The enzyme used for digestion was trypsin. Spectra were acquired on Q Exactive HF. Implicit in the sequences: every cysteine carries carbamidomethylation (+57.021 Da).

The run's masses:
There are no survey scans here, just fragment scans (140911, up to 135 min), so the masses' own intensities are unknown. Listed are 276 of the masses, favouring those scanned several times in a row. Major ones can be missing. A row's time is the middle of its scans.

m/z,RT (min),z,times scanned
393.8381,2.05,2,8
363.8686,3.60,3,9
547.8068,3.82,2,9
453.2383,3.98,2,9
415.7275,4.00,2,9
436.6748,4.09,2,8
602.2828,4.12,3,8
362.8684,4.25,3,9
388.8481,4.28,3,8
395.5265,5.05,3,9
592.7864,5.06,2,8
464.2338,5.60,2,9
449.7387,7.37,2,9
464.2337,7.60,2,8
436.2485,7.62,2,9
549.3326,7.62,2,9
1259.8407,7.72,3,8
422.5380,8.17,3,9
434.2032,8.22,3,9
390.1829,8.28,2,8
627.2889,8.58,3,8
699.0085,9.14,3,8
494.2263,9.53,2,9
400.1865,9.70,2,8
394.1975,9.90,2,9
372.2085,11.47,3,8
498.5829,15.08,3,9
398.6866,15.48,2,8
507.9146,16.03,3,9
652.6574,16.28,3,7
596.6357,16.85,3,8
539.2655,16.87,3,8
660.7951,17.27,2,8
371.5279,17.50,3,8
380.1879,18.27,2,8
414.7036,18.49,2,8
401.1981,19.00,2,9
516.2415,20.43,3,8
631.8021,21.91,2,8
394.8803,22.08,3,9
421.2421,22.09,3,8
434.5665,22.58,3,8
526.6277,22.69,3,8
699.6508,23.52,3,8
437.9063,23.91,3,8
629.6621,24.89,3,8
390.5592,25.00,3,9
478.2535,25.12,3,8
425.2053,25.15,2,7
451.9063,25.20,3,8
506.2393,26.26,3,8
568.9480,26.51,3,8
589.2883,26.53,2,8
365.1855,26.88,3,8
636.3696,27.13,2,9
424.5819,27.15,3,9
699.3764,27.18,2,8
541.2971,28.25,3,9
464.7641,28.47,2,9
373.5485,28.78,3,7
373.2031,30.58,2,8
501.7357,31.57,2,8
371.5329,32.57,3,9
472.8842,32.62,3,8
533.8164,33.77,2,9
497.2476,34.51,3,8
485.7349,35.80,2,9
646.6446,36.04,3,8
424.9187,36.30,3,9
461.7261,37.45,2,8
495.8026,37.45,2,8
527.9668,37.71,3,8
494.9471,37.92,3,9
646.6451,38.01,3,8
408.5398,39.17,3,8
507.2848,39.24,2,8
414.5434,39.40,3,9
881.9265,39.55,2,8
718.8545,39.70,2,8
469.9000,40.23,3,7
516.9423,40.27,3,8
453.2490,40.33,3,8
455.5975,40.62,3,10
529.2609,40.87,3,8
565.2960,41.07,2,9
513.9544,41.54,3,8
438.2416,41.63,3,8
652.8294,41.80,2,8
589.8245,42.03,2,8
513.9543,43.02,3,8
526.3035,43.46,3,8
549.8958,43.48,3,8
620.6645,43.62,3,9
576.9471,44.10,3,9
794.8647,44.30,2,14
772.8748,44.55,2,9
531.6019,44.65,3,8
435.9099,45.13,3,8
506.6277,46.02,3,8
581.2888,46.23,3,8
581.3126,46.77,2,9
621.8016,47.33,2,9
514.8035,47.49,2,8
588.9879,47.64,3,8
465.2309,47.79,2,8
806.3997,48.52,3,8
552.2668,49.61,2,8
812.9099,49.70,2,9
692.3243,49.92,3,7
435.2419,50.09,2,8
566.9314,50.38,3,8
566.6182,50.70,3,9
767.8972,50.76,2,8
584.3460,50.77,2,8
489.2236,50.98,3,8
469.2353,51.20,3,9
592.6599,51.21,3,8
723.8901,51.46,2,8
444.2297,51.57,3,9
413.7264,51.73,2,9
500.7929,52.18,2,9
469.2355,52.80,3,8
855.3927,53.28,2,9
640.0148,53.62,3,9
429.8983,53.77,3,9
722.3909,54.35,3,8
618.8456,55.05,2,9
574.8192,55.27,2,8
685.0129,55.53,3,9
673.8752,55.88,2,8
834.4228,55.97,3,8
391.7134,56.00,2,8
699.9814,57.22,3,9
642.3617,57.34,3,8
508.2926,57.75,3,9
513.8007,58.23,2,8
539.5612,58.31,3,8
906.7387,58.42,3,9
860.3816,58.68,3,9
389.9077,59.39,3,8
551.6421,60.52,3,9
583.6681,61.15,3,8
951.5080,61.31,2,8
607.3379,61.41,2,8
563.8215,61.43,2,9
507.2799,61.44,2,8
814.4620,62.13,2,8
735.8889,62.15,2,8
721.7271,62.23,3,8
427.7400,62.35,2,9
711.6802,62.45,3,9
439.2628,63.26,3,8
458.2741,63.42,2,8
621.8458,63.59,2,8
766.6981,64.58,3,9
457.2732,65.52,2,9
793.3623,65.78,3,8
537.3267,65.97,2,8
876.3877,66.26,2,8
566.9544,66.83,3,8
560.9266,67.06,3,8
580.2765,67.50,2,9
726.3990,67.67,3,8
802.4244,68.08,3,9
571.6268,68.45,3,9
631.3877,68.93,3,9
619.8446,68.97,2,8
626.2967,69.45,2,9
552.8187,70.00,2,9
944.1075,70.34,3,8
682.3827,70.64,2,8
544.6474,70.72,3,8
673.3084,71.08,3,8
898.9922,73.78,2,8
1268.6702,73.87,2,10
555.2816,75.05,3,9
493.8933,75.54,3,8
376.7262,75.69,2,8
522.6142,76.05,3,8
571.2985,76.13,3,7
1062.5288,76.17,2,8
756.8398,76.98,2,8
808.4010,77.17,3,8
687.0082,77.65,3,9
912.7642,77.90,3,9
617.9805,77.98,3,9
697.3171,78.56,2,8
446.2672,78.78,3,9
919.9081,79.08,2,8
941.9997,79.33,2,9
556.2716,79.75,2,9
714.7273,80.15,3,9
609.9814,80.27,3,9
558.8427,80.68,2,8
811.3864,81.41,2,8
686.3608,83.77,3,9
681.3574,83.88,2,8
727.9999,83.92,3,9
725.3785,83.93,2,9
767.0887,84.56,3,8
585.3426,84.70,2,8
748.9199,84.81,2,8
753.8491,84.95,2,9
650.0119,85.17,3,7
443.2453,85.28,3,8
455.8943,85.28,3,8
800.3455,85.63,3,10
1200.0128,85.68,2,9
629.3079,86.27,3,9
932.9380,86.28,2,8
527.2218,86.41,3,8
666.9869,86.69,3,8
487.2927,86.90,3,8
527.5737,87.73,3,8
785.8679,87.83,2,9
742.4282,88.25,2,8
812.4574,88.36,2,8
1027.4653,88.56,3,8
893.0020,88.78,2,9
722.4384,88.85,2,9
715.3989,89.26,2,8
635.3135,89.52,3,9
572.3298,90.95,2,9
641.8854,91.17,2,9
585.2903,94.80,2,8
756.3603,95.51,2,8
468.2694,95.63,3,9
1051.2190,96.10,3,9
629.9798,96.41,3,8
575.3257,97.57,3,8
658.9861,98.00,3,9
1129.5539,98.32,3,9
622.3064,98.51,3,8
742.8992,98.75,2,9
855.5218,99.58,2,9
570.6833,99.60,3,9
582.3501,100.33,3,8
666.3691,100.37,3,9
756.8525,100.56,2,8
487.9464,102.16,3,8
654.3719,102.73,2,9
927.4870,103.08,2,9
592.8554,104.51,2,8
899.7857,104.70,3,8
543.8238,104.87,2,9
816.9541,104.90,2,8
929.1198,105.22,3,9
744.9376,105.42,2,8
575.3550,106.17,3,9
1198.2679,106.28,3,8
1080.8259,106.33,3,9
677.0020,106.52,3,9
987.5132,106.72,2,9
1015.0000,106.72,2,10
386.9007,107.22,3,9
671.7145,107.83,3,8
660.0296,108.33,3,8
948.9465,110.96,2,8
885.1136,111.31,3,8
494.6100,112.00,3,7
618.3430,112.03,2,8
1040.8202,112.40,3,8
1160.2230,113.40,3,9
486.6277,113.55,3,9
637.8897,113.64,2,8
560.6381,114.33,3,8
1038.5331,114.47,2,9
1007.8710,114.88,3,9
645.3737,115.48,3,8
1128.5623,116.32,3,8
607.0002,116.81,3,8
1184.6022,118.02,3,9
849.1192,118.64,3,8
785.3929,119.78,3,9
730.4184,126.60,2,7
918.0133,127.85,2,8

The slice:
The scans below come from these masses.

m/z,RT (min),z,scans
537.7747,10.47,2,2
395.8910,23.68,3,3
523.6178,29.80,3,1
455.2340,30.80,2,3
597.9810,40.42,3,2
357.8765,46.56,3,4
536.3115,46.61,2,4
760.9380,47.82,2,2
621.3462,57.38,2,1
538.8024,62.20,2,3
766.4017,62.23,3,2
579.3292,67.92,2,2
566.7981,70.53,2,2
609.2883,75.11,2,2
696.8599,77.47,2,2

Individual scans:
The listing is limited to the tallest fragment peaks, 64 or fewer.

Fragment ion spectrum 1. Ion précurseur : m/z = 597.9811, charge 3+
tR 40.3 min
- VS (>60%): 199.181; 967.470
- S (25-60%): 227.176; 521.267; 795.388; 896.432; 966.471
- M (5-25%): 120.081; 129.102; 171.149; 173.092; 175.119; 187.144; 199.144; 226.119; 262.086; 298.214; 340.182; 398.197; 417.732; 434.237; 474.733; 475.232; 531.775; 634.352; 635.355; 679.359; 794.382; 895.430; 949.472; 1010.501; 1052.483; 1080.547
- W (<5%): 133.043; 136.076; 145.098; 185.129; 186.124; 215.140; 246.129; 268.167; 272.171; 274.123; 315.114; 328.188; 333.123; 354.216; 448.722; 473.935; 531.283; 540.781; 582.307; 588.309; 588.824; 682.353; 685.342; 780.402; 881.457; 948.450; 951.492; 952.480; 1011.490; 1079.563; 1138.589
Fragment annotation: 120.08 [Imm-F], 136.08 [Imm-Y], 171.15 [a2], 175.12 [y1], 199.14 [b2], 272.17 [y2], 328.19 [b3], 340.18 [y5(2+)], 582.31 [y4], 679.36 [y5], 682.35 [y11(2+)], 780.40 [y6], 881.46 [y7], 1010.50 [y8], 1138.59 [y9]
Proposed peptides:
1. VVETPQKETTPFYPR [90%]

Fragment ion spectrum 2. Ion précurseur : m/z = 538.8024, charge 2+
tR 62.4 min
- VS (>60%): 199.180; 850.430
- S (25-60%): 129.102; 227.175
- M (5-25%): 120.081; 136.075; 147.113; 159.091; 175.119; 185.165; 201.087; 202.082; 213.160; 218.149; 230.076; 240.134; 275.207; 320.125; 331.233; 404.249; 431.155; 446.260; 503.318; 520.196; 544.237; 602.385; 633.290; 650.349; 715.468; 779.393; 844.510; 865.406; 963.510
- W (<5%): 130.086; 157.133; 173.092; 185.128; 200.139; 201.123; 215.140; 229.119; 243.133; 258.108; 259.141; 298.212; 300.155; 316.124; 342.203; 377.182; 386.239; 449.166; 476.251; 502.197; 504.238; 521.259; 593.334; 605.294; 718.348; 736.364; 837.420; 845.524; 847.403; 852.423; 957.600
Fragment annotation: 120.08 [Imm-F], 129.10 [y1-H2O], 130.09 [y1-NH3], 147.11 [y1], 157.13 [int. IA-CO], 173.09 [int. AE-CO], 185.13 [int. IA], 199.18 [a2], 200.14 [y2-H2O], 201.09 [int. AE], 201.12 [y2-NH3], 218.15 [y2], 227.18 [b2], 229.12 [int. DI], 258.11 [int. AEG], 298.21 [b3], 300.16 [int. DIA], 320.13 [int. GFD], 331.23 [y3], 446.26 [y4], 449.17 [int. EGFD], 593.33 [y5], 650.35 [y6], 779.39 [y7], 850.43 [y8], 963.51 [y9]
Proposed peptides:
1. IIAEGFDIAK [99%]

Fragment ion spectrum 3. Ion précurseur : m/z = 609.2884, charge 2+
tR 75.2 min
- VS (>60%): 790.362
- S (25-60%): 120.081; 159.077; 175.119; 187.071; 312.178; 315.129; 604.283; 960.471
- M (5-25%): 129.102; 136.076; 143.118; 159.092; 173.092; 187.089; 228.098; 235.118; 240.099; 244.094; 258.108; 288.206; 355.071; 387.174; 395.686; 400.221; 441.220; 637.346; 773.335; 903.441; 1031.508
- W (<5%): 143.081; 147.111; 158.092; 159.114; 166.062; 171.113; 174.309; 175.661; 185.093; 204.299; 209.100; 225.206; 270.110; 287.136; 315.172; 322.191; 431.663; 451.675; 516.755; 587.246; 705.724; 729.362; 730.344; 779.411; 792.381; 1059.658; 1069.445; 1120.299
Fragment annotation: 136.08 [Imm-Y], 143.08 [int. AA], 143.12 [int. GI-CO], 158.09 [y1-NH3], 159.08 [a2], 159.09 [Imm-W], 171.11 [int. GI], 175.12 [y1], 187.07 [b2], 240.10 [b3-H2O], 258.11 [b3], 287.14 [a4], 312.18 [y2], 315.13 [b4], 387.17 [y5-NH3(2+)], 395.69 [y5(2+)], 441.22 [y3], 604.28 [y4], 773.34 [y5-NH3], 790.36 [y5], 903.44 [y6], 960.47 [y7], 1031.51 [y8]
Proposed peptides:
1. DAAGIWYEHR [99%]

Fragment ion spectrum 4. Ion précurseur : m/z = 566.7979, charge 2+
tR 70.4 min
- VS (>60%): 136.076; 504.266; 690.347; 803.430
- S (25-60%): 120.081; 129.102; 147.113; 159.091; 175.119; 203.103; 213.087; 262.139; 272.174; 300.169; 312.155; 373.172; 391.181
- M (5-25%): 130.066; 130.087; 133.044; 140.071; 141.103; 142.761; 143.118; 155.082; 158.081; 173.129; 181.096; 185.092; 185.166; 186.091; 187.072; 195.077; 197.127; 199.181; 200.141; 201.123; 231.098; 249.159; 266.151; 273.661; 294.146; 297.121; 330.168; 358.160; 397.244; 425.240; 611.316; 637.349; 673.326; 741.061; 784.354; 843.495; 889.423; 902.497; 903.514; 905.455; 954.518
Fragment annotation: 129.10 [y1-H2O], 130.09 [y1-NH3], 147.11 [y1], 159.09 [Imm-W], 173.13 [int. TV-CO], 201.12 [int. TV], 203.10 [a2], 213.09 [b2-H2O], 231.10 [b2], 262.14 [y2], 272.17 [int. LW-CO], 300.17 [int. LW], 312.16 [b3-H2O], 330.17 [b3], 358.16 [int. IED], 373.17 [y3-H2O], 391.18 [y3], 425.24 [b4-H2O], 504.27 [y4], 611.32 [b5-H2O], 673.33 [y5-NH3], 690.35 [y5], 803.43 [y6], 902.50 [y7]
Proposed peptides:
1. ETVLWIEDK [99%]

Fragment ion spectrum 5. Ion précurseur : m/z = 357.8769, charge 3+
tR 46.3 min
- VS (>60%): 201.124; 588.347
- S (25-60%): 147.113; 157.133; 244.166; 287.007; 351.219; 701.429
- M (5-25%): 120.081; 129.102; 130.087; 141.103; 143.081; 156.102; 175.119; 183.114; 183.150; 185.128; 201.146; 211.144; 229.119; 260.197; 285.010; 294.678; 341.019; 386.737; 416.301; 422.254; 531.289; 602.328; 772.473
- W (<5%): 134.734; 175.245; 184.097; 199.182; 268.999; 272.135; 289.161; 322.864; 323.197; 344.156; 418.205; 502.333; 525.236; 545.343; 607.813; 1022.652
Fragment annotation: 143.08 [int. AA], 157.13 [int. LA-CO], 175.12 [y1], 185.13 [int. LA], 201.12 [a2], 229.12 [b2], 294.68 [y5(2+)], 351.22 [y6(2+)], 386.74 [y7(2+)], 416.30 [y3], 422.25 [y8(2+)], 588.35 [y5], 701.43 [y6], 772.47 [y7]
Proposed peptides:
1. DLAALGDKIR [99%]

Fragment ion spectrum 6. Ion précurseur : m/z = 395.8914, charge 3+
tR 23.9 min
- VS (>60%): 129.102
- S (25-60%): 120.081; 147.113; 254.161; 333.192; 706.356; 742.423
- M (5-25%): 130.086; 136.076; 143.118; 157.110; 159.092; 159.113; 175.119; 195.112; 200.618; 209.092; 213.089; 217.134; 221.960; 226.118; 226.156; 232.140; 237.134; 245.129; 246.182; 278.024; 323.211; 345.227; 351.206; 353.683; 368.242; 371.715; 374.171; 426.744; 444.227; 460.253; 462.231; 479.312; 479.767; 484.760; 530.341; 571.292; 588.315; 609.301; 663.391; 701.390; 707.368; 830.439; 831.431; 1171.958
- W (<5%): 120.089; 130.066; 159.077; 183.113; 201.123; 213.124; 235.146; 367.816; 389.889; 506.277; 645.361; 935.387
Fragment annotation: 157.11 [y1-H2O], 175.12 [y1], 232.14 [y2], 345.23 [y3], 351.21 [y6(2+)], 389.89 [precursor-H2O(3+)], 460.25 [y4], 479.77 [y8(2+)], 506.28 [b9(2+)], 571.29 [y5-NH3], 588.32 [y5], 701.39 [y6], 830.44 [y7]
Proposed peptides:
1. INKELQDLGR [90%]

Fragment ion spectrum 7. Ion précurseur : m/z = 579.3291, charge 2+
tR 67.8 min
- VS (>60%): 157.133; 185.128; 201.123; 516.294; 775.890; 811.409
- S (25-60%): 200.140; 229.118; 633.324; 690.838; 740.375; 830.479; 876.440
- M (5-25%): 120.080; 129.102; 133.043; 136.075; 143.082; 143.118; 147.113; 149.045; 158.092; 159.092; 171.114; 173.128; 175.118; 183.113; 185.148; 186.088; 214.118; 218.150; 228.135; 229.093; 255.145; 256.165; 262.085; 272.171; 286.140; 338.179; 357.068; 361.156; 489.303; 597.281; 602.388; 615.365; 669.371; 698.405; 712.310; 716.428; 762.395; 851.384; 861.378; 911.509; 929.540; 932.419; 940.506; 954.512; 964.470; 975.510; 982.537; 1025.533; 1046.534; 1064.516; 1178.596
Fragment annotation: 129.10 [y1-H2O], 147.11 [y1], 200.14 [y2-H2O], 201.12 [a2], 218.15 [y2], 229.12 [b2], 489.30 [y5], 602.39 [y6], 716.43 [y7], 830.48 [y8], 929.54 [y9], 940.51 [b9]
Proposed peptides:
1. DLVNNLGTIAK [99%]

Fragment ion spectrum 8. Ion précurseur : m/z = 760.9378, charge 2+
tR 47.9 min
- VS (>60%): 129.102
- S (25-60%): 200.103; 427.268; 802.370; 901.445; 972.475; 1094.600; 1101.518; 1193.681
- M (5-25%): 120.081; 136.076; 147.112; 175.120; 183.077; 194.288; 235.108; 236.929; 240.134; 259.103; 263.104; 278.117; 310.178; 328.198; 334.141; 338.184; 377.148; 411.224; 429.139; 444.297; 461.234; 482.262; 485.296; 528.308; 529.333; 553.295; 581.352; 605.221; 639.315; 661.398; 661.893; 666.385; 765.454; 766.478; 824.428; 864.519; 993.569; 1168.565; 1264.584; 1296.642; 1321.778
Fragment annotation: 129.10 [y1-H2O], 136.08 [Imm-Y], 147.11 [y1], 183.08 [b2-NH3], 200.10 [b2], 310.18 [y2], 328.20 [b3], 427.27 [b4], 528.31 [b5], 661.40 [y12(2+)], 661.89 [y12(2+) M+1], 864.52 [y8], 993.57 [y9], 1094.60 [y10], 1193.68 [y11], 1321.78 [y12]
Proposed peptides:
1. AQKVTETVLAAVYK [98%]

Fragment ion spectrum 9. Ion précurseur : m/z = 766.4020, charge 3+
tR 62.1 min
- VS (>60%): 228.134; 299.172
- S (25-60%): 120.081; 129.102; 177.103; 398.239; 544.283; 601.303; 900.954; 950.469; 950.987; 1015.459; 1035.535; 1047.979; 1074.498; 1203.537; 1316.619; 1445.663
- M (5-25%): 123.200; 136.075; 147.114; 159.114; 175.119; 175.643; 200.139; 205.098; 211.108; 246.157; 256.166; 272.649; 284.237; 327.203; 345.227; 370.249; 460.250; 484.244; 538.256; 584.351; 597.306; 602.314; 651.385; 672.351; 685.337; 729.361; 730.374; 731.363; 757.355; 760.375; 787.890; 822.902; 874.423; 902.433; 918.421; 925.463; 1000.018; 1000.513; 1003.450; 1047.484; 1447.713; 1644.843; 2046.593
Fragment annotation: 136.08 [Imm-Y], 175.12 [y1], 200.14 [a2], 211.11 [b2-NH3], 228.13 [b2], 246.16 [y2], 256.17 [int. VVG], 299.17 [b3], 327.20 [int. AVVG], 345.23 [y3], 398.24 [b4], 460.25 [y4], 597.31 [y5], 760.38 [y6], 822.90 [y14(2+)], 874.42 [y7], 900.95 [y16(2+)], 1000.02 [y18(2+)], 1000.51 [y18(2+) M+1], 1003.45 [y8], 1035.54 [y19(2+)], 1074.50 [y9], 1203.54 [y10], 1316.62 [y11], 1445.66 [y12]
Proposed peptides:
1. VQAVVGVAKELEAENYHDVAR [99%]

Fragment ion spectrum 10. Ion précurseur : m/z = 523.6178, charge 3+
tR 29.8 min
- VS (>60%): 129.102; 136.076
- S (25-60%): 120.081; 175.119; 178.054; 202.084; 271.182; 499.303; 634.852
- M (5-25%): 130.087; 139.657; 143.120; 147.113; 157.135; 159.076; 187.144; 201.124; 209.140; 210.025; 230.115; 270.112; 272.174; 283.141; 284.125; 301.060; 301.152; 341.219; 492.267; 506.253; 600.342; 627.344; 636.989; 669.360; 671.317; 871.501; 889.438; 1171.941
Fragment annotation: nothing assigned
Proposed peptides: unassigned

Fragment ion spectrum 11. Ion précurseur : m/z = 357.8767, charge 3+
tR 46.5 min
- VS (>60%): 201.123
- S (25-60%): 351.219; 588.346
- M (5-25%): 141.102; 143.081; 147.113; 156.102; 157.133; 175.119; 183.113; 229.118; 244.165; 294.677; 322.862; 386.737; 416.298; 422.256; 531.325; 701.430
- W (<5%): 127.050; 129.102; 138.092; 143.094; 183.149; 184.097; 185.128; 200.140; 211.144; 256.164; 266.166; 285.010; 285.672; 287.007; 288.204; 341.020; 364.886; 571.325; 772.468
The same precursor as scan 5 and at about the same time. The peaks in common include scan 5's y3, y5, y5(2+), y6, y6(2+), y7, y7(2+) and y8(2+).
Fragment annotation: 143.08 [int. AA], 157.13 [int. LA-CO], 175.12 [y1], 185.13 [int. LA], 200.14 [y3-NH3(2+)], 201.12 [a2], 229.12 [b2], 256.16 [int. LAA], 266.17 [y4(2+)], 285.67 [y5-H2O(2+)], 288.20 [y2], 294.68 [y5(2+)], 351.22 [y6(2+)], 386.74 [y7(2+)], 416.30 [y3], 422.26 [y8(2+)], 531.33 [y4], 571.33 [y5-NH3], 588.35 [y5], 701.43 [y6], 772.47 [y7]
Proposed peptides:
1. DLAALGDKIR [99%]

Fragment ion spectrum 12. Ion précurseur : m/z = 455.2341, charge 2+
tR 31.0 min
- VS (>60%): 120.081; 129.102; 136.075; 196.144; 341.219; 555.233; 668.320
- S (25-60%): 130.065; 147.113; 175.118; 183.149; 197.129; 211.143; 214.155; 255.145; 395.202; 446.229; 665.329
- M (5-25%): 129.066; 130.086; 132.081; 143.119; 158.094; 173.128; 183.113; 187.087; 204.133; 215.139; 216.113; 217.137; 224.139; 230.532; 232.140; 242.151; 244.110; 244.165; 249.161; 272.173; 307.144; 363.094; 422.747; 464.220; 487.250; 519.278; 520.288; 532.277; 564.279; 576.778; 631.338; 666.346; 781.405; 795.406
Fragment annotation: 136.08 [Imm-Y], 158.09 [y1-NH3], 175.12 [y1], 214.16 [a2], 224.14 [b2-H2O], 232.14 [y2], 242.15 [b2], 395.20 [y3], 446.23 [precursor-H2O(2+)], 555.23 [y4], 668.32 [y5], 781.41 [y6]
Proposed peptides:
1. QILCYGR [99%]

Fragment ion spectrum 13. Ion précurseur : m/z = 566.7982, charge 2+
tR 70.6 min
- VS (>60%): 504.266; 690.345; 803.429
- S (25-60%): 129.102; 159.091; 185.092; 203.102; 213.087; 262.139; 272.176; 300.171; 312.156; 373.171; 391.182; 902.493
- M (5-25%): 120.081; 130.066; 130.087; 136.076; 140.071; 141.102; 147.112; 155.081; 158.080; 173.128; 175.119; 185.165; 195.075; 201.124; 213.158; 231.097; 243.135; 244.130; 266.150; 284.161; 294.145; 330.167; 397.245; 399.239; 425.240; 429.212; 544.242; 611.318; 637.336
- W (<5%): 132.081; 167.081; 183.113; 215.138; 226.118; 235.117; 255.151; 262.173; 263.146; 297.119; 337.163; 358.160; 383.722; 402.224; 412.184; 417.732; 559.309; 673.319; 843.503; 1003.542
Same precursor as scan 4 and at about the same time. Recurring here: that scan's b3, y1, y2, y3, y4, y5, y6 and y7.
Fragment annotation: 129.10 [y1-H2O], 130.09 [y1-NH3], 147.11 [y1], 159.09 [Imm-W], 173.13 [int. TV-CO], 183.11 [int. TV-H2O], 185.17 [int. VL-CO], 201.12 [int. TV], 203.10 [a2], 213.09 [b2-H2O], 213.16 [int. VL], 215.14 [int. IE-CO], 231.10 [b2], 243.14 [int. IE], 244.13 [y2-H2O], 262.14 [y2], 272.18 [int. LW-CO], 300.17 [int. LW], 312.16 [b3-H2O], 330.17 [b3], 337.16 [y5-NH3(2+)], 358.16 [int. IED], 373.17 [y3-H2O], 391.18 [y3], 399.24 [int. VLW], 425.24 [b4-H2O], 429.21 [int. WIE], 504.27 [y4], 544.24 [int. WIED], 611.32 [b5-H2O], 673.32 [y5-NH3], 690.35 [y5], 803.43 [y6], 902.49 [y7], 1003.54 [y8]
Proposed peptides:
1. ETVLWIEDK [99%]

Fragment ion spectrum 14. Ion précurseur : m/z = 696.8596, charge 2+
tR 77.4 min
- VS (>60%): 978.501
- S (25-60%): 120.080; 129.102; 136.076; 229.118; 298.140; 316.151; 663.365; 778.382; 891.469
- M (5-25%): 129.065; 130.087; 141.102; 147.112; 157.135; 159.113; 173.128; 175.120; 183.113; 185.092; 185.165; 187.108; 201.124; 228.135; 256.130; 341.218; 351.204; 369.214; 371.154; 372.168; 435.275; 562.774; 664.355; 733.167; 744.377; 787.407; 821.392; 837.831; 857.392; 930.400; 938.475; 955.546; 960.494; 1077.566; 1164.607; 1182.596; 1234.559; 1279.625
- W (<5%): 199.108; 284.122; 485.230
Fragment annotation: 120.08 [Imm-F], 159.11 [int. SV-CO], 175.12 [y1], 187.11 [int. SV], 201.12 [a2], 228.14 [int. NI], 229.12 [b2], 298.14 [b3-H2O], 316.15 [b3], 435.28 [y3], 663.37 [y5], 778.38 [y6], 891.47 [y7], 960.49 [y8-H2O], 978.50 [y8], 1077.57 [y9], 1164.61 [y10], 1279.63 [y11]
Proposed peptides:
1. IDSVSIDNNIFR [99%]

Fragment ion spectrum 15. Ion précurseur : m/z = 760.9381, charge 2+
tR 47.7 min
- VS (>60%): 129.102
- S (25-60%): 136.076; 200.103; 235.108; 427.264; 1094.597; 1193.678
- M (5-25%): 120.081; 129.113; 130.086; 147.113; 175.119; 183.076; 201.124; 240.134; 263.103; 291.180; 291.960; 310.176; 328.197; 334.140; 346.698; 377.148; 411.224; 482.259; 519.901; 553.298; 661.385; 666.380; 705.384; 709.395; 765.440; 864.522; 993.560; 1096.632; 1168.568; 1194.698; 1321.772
Same precursor as scan 8 and at about the same time. Recurring here: scan 8's y1, y2, y8, y9, y10, y11, y12 and y12(2+).
Fragment annotation: 129.10 [y1-H2O], 130.09 [y1-NH3], 136.08 [Imm-Y], 147.11 [y1], 183.08 [b2-NH3], 200.10 [b2], 201.12 [int. VT], 310.18 [y2], 328.20 [b3], 427.26 [b4], 661.39 [y12(2+)], 864.52 [y8], 993.56 [y9], 1094.60 [y10], 1193.68 [y11], 1321.77 [y12]
Proposed peptides:
1. AQKVTETVLAAVYK [99%]

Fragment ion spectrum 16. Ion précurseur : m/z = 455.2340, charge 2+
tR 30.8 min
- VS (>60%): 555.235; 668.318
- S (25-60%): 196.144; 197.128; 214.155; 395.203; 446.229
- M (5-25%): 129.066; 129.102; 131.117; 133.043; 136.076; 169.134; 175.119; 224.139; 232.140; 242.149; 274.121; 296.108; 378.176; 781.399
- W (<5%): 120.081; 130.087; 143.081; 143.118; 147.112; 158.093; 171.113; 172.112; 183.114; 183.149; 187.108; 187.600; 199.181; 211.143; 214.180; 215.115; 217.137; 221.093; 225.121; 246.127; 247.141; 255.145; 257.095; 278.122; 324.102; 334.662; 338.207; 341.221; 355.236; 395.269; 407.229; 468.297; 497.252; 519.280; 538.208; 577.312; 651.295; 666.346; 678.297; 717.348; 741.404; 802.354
Same precursor as scan 12 and at about the same time. The peaks in common include scan 12's b2, y1, y2, y3, y4, y5 and y6.
Fragment annotation: 133.04 [Imm-C(cam)], 136.08 [Imm-Y], 158.09 [y1-NH3], 175.12 [y1], 214.16 [a2], 215.12 [y2-NH3], 221.09 [int. YG], 224.14 [b2-H2O], 225.12 [b2-NH3], 232.14 [y2], 242.15 [b2], 246.13 [int. LC-CO], 274.12 [int. LC], 278.12 [y4(2+)], 296.11 [int. CY-CO], 324.10 [int. CY], 334.66 [y5(2+)], 338.21 [b3-NH3], 355.24 [b3], 378.18 [y3-NH3], 395.20 [y3], 446.23 [precursor-H2O(2+)], 497.25 [b4-H2O], 538.21 [y4-NH3], 555.24 [y4], 651.30 [y5-NH3], 668.32 [y5], 781.40 [y6]
Proposed peptides:
1. QILCYGR [99%]

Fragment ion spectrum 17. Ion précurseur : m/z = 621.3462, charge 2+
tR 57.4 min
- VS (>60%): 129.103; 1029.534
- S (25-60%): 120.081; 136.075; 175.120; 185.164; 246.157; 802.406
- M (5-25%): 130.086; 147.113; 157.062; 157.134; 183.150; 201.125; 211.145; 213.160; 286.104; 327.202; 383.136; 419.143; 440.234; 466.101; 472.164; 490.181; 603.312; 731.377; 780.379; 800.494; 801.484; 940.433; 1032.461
Fragment annotation: 175.12 [y1], 185.16 [a2], 213.16 [b2], 246.16 [y2], 327.20 [b4], 603.31 [y5], 731.38 [y6], 802.41 [y7], 1029.53 [y10]
Proposed peptides:
1. LVGGLAQEIDAR [99%]

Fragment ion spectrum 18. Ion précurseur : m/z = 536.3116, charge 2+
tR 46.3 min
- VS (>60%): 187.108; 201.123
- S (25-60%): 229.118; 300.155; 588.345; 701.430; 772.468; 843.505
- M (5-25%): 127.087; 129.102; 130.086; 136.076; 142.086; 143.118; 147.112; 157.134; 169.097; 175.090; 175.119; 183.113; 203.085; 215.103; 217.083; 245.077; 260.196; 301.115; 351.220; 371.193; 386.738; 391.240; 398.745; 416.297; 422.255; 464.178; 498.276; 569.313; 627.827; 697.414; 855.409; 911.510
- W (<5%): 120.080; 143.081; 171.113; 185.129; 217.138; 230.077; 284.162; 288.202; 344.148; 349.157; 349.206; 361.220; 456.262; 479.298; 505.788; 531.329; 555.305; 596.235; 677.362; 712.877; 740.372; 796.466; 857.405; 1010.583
The same neutral mass as scan 5, in a different charge state and at about the same time. The peaks in common include that scan's y1, y3, y5, y6, y6(2+), y7, y7(2+) and y8(2+).
Fragment annotation: 143.08 [int. AA], 143.12 [int. LG-CO], 157.13 [int. LA-CO], 171.11 [int. LG], 175.12 [y1], 185.13 [int. LA], 201.12 [a2], 229.12 [b2], 288.20 [y2], 300.16 [b3], 351.22 [y6(2+)], 371.19 [b4], 386.74 [y7(2+)], 416.30 [y3], 422.26 [y8(2+)], 531.33 [y4], 588.35 [y5], 701.43 [y6], 772.47 [y7], 843.51 [y8]
Proposed peptides:
1. DLAALGDKIR [99%]

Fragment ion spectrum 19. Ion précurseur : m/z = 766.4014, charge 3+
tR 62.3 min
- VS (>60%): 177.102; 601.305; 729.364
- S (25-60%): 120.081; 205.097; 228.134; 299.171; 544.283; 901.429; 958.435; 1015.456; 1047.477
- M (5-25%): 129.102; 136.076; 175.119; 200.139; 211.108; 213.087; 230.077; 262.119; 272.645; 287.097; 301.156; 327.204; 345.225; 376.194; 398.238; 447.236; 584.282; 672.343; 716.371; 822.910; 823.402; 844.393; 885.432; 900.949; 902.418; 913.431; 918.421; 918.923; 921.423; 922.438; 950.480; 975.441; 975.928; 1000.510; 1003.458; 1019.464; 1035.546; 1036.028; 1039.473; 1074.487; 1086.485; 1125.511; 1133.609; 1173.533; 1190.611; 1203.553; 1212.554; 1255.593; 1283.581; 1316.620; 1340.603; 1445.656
The same precursor as scan 9 and at about the same time. The peaks in common include scan 9's y8, y9, y10, y11, y12, y14(2+), y16(2+) and y19(2+).
Fragment annotation: 136.08 [Imm-Y], 175.12 [y1], 200.14 [a2], 211.11 [b2-NH3], 228.13 [b2], 299.17 [b3], 327.20 [int. AVVG], 345.23 [y3], 398.24 [b4], 822.91 [y14(2+)], 900.95 [y16(2+)], 950.48 [y17(2+)], 1003.46 [y8], 1035.55 [y19(2+)], 1074.49 [y9], 1203.55 [y10], 1316.62 [y11], 1445.66 [y12]
Proposed peptides:
1. VQAVVGVAKELEAENYHDVAR [99%]

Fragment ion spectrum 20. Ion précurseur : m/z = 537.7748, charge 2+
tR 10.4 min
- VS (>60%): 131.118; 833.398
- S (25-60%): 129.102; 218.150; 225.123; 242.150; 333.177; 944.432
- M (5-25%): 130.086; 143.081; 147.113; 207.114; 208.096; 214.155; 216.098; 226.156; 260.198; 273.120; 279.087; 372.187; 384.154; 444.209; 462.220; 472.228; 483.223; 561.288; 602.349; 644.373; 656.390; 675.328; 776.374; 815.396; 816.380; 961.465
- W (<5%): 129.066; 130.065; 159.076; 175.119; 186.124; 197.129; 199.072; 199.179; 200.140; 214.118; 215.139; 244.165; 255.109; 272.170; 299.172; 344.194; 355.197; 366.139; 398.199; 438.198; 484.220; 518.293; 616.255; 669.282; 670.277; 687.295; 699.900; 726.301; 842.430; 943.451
Fragment annotation: nothing assigned
Proposed peptides: none found

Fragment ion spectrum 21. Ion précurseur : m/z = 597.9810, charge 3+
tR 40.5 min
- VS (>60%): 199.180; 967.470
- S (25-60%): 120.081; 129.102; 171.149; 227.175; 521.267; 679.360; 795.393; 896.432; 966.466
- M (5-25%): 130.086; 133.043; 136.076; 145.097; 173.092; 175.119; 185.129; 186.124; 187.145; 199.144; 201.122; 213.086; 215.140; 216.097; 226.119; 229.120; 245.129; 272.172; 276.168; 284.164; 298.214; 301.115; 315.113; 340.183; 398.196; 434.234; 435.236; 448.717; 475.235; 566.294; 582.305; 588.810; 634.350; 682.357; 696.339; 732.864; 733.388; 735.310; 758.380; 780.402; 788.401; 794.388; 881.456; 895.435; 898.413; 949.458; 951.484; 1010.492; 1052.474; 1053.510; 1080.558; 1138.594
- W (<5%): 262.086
The same precursor as scan 1 and at about the same time. The peaks in common include that scan's y4, y5, y5(2+), y6, y7, y8, y9 and y11(2+).
Fragment annotation: 120.08 [Imm-F], 136.08 [Imm-Y], 171.15 [a2], 175.12 [y1], 199.14 [b2], 272.17 [y2], 340.18 [y5(2+)], 435.24 [y3], 582.31 [y4], 679.36 [y5], 682.36 [y11(2+)], 780.40 [y6], 788.40 [y13-H2O(2+)], 881.46 [y7], 1010.49 [y8], 1138.59 [y9]
Proposed peptides:
1. VVETPQKETTPFYPR [99%]

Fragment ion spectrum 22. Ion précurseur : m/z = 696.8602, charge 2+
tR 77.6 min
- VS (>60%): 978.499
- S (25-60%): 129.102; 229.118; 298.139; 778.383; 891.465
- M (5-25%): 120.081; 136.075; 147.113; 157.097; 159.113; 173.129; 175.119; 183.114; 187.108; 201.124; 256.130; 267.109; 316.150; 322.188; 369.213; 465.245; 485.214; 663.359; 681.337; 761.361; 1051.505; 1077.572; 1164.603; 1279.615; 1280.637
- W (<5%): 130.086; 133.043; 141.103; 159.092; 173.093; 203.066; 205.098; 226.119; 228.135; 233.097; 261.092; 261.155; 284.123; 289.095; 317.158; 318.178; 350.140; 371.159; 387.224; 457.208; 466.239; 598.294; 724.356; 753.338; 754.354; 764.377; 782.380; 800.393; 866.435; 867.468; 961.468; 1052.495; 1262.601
The same precursor as scan 14 and at about the same time. Shared peaks include that scan's y1, y5, y6, y7, y8, y9, y10 and y11.
Fragment annotation: 120.08 [Imm-F], 159.11 [int. SV-CO], 175.12 [y1], 187.11 [int. SV], 201.12 [a2], 203.07 [int. DS], 228.14 [int. NI], 229.12 [b2], 298.14 [b3-H2O], 316.15 [b3], 322.19 [y2], 387.22 [int. SVSI], 663.36 [y5], 761.36 [y6-NH3], 778.38 [y6], 891.47 [y7], 961.47 [y8-NH3], 978.50 [y8], 1077.57 [y9], 1164.60 [y10], 1262.60 [y11-NH3], 1279.62 [y11]
Proposed peptides:
1. IDSVSIDNNIFR [99%]

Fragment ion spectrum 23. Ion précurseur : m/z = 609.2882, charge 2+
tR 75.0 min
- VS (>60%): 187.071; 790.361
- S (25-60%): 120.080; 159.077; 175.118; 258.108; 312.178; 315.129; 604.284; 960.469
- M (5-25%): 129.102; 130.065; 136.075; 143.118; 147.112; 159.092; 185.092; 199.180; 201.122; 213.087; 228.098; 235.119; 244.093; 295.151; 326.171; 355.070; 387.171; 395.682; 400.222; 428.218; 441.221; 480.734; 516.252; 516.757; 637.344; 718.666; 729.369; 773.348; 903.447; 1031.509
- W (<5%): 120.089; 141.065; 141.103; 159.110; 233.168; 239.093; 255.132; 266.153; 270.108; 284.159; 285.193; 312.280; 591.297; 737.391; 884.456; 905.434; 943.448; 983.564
Same precursor as scan 3 and at about the same time. The peaks in common include that scan's y2, y3, y4, y5, y5(2+), y6, y7 and y8.
Fragment annotation: 136.08 [Imm-Y], 159.08 [a2], 159.09 [Imm-W], 175.12 [y1], 187.07 [b2], 258.11 [b3], 295.15 [y2-NH3], 312.18 [y2], 315.13 [b4], 387.17 [y5-NH3(2+)], 395.68 [y5(2+)], 400.22 [a5], 428.22 [b5], 441.22 [y3], 480.73 [y7(2+)], 516.25 [y8(2+)], 516.76 [y8(2+) M+1], 604.28 [y4], 790.36 [y5], 903.45 [y6], 943.45 [y7-NH3], 960.47 [y7], 1031.51 [y8]
Proposed peptides:
1. DAAGIWYEHR [99%]

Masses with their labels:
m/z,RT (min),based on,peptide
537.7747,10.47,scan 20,no label
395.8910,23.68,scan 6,INKELQDLGR
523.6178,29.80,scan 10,no label
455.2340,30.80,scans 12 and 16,QILCYGR
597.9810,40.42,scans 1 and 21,VVETPQKETTPFYPR
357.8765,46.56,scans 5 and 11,DLAALGDKIR
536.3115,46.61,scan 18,DLAALGDKIR
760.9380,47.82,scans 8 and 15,AQKVTETVLAAVYK
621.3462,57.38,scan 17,LVGGLAQEIDAR
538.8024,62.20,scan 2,IIAEGFDIAK
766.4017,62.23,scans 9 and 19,VQAVVGVAKELEAENYHDVAR
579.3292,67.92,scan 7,DLVNNLGTIAK
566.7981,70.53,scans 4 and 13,ETVLWIEDK
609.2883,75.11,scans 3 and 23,DAAGIWYEHR
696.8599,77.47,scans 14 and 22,IDSVSIDNNIFR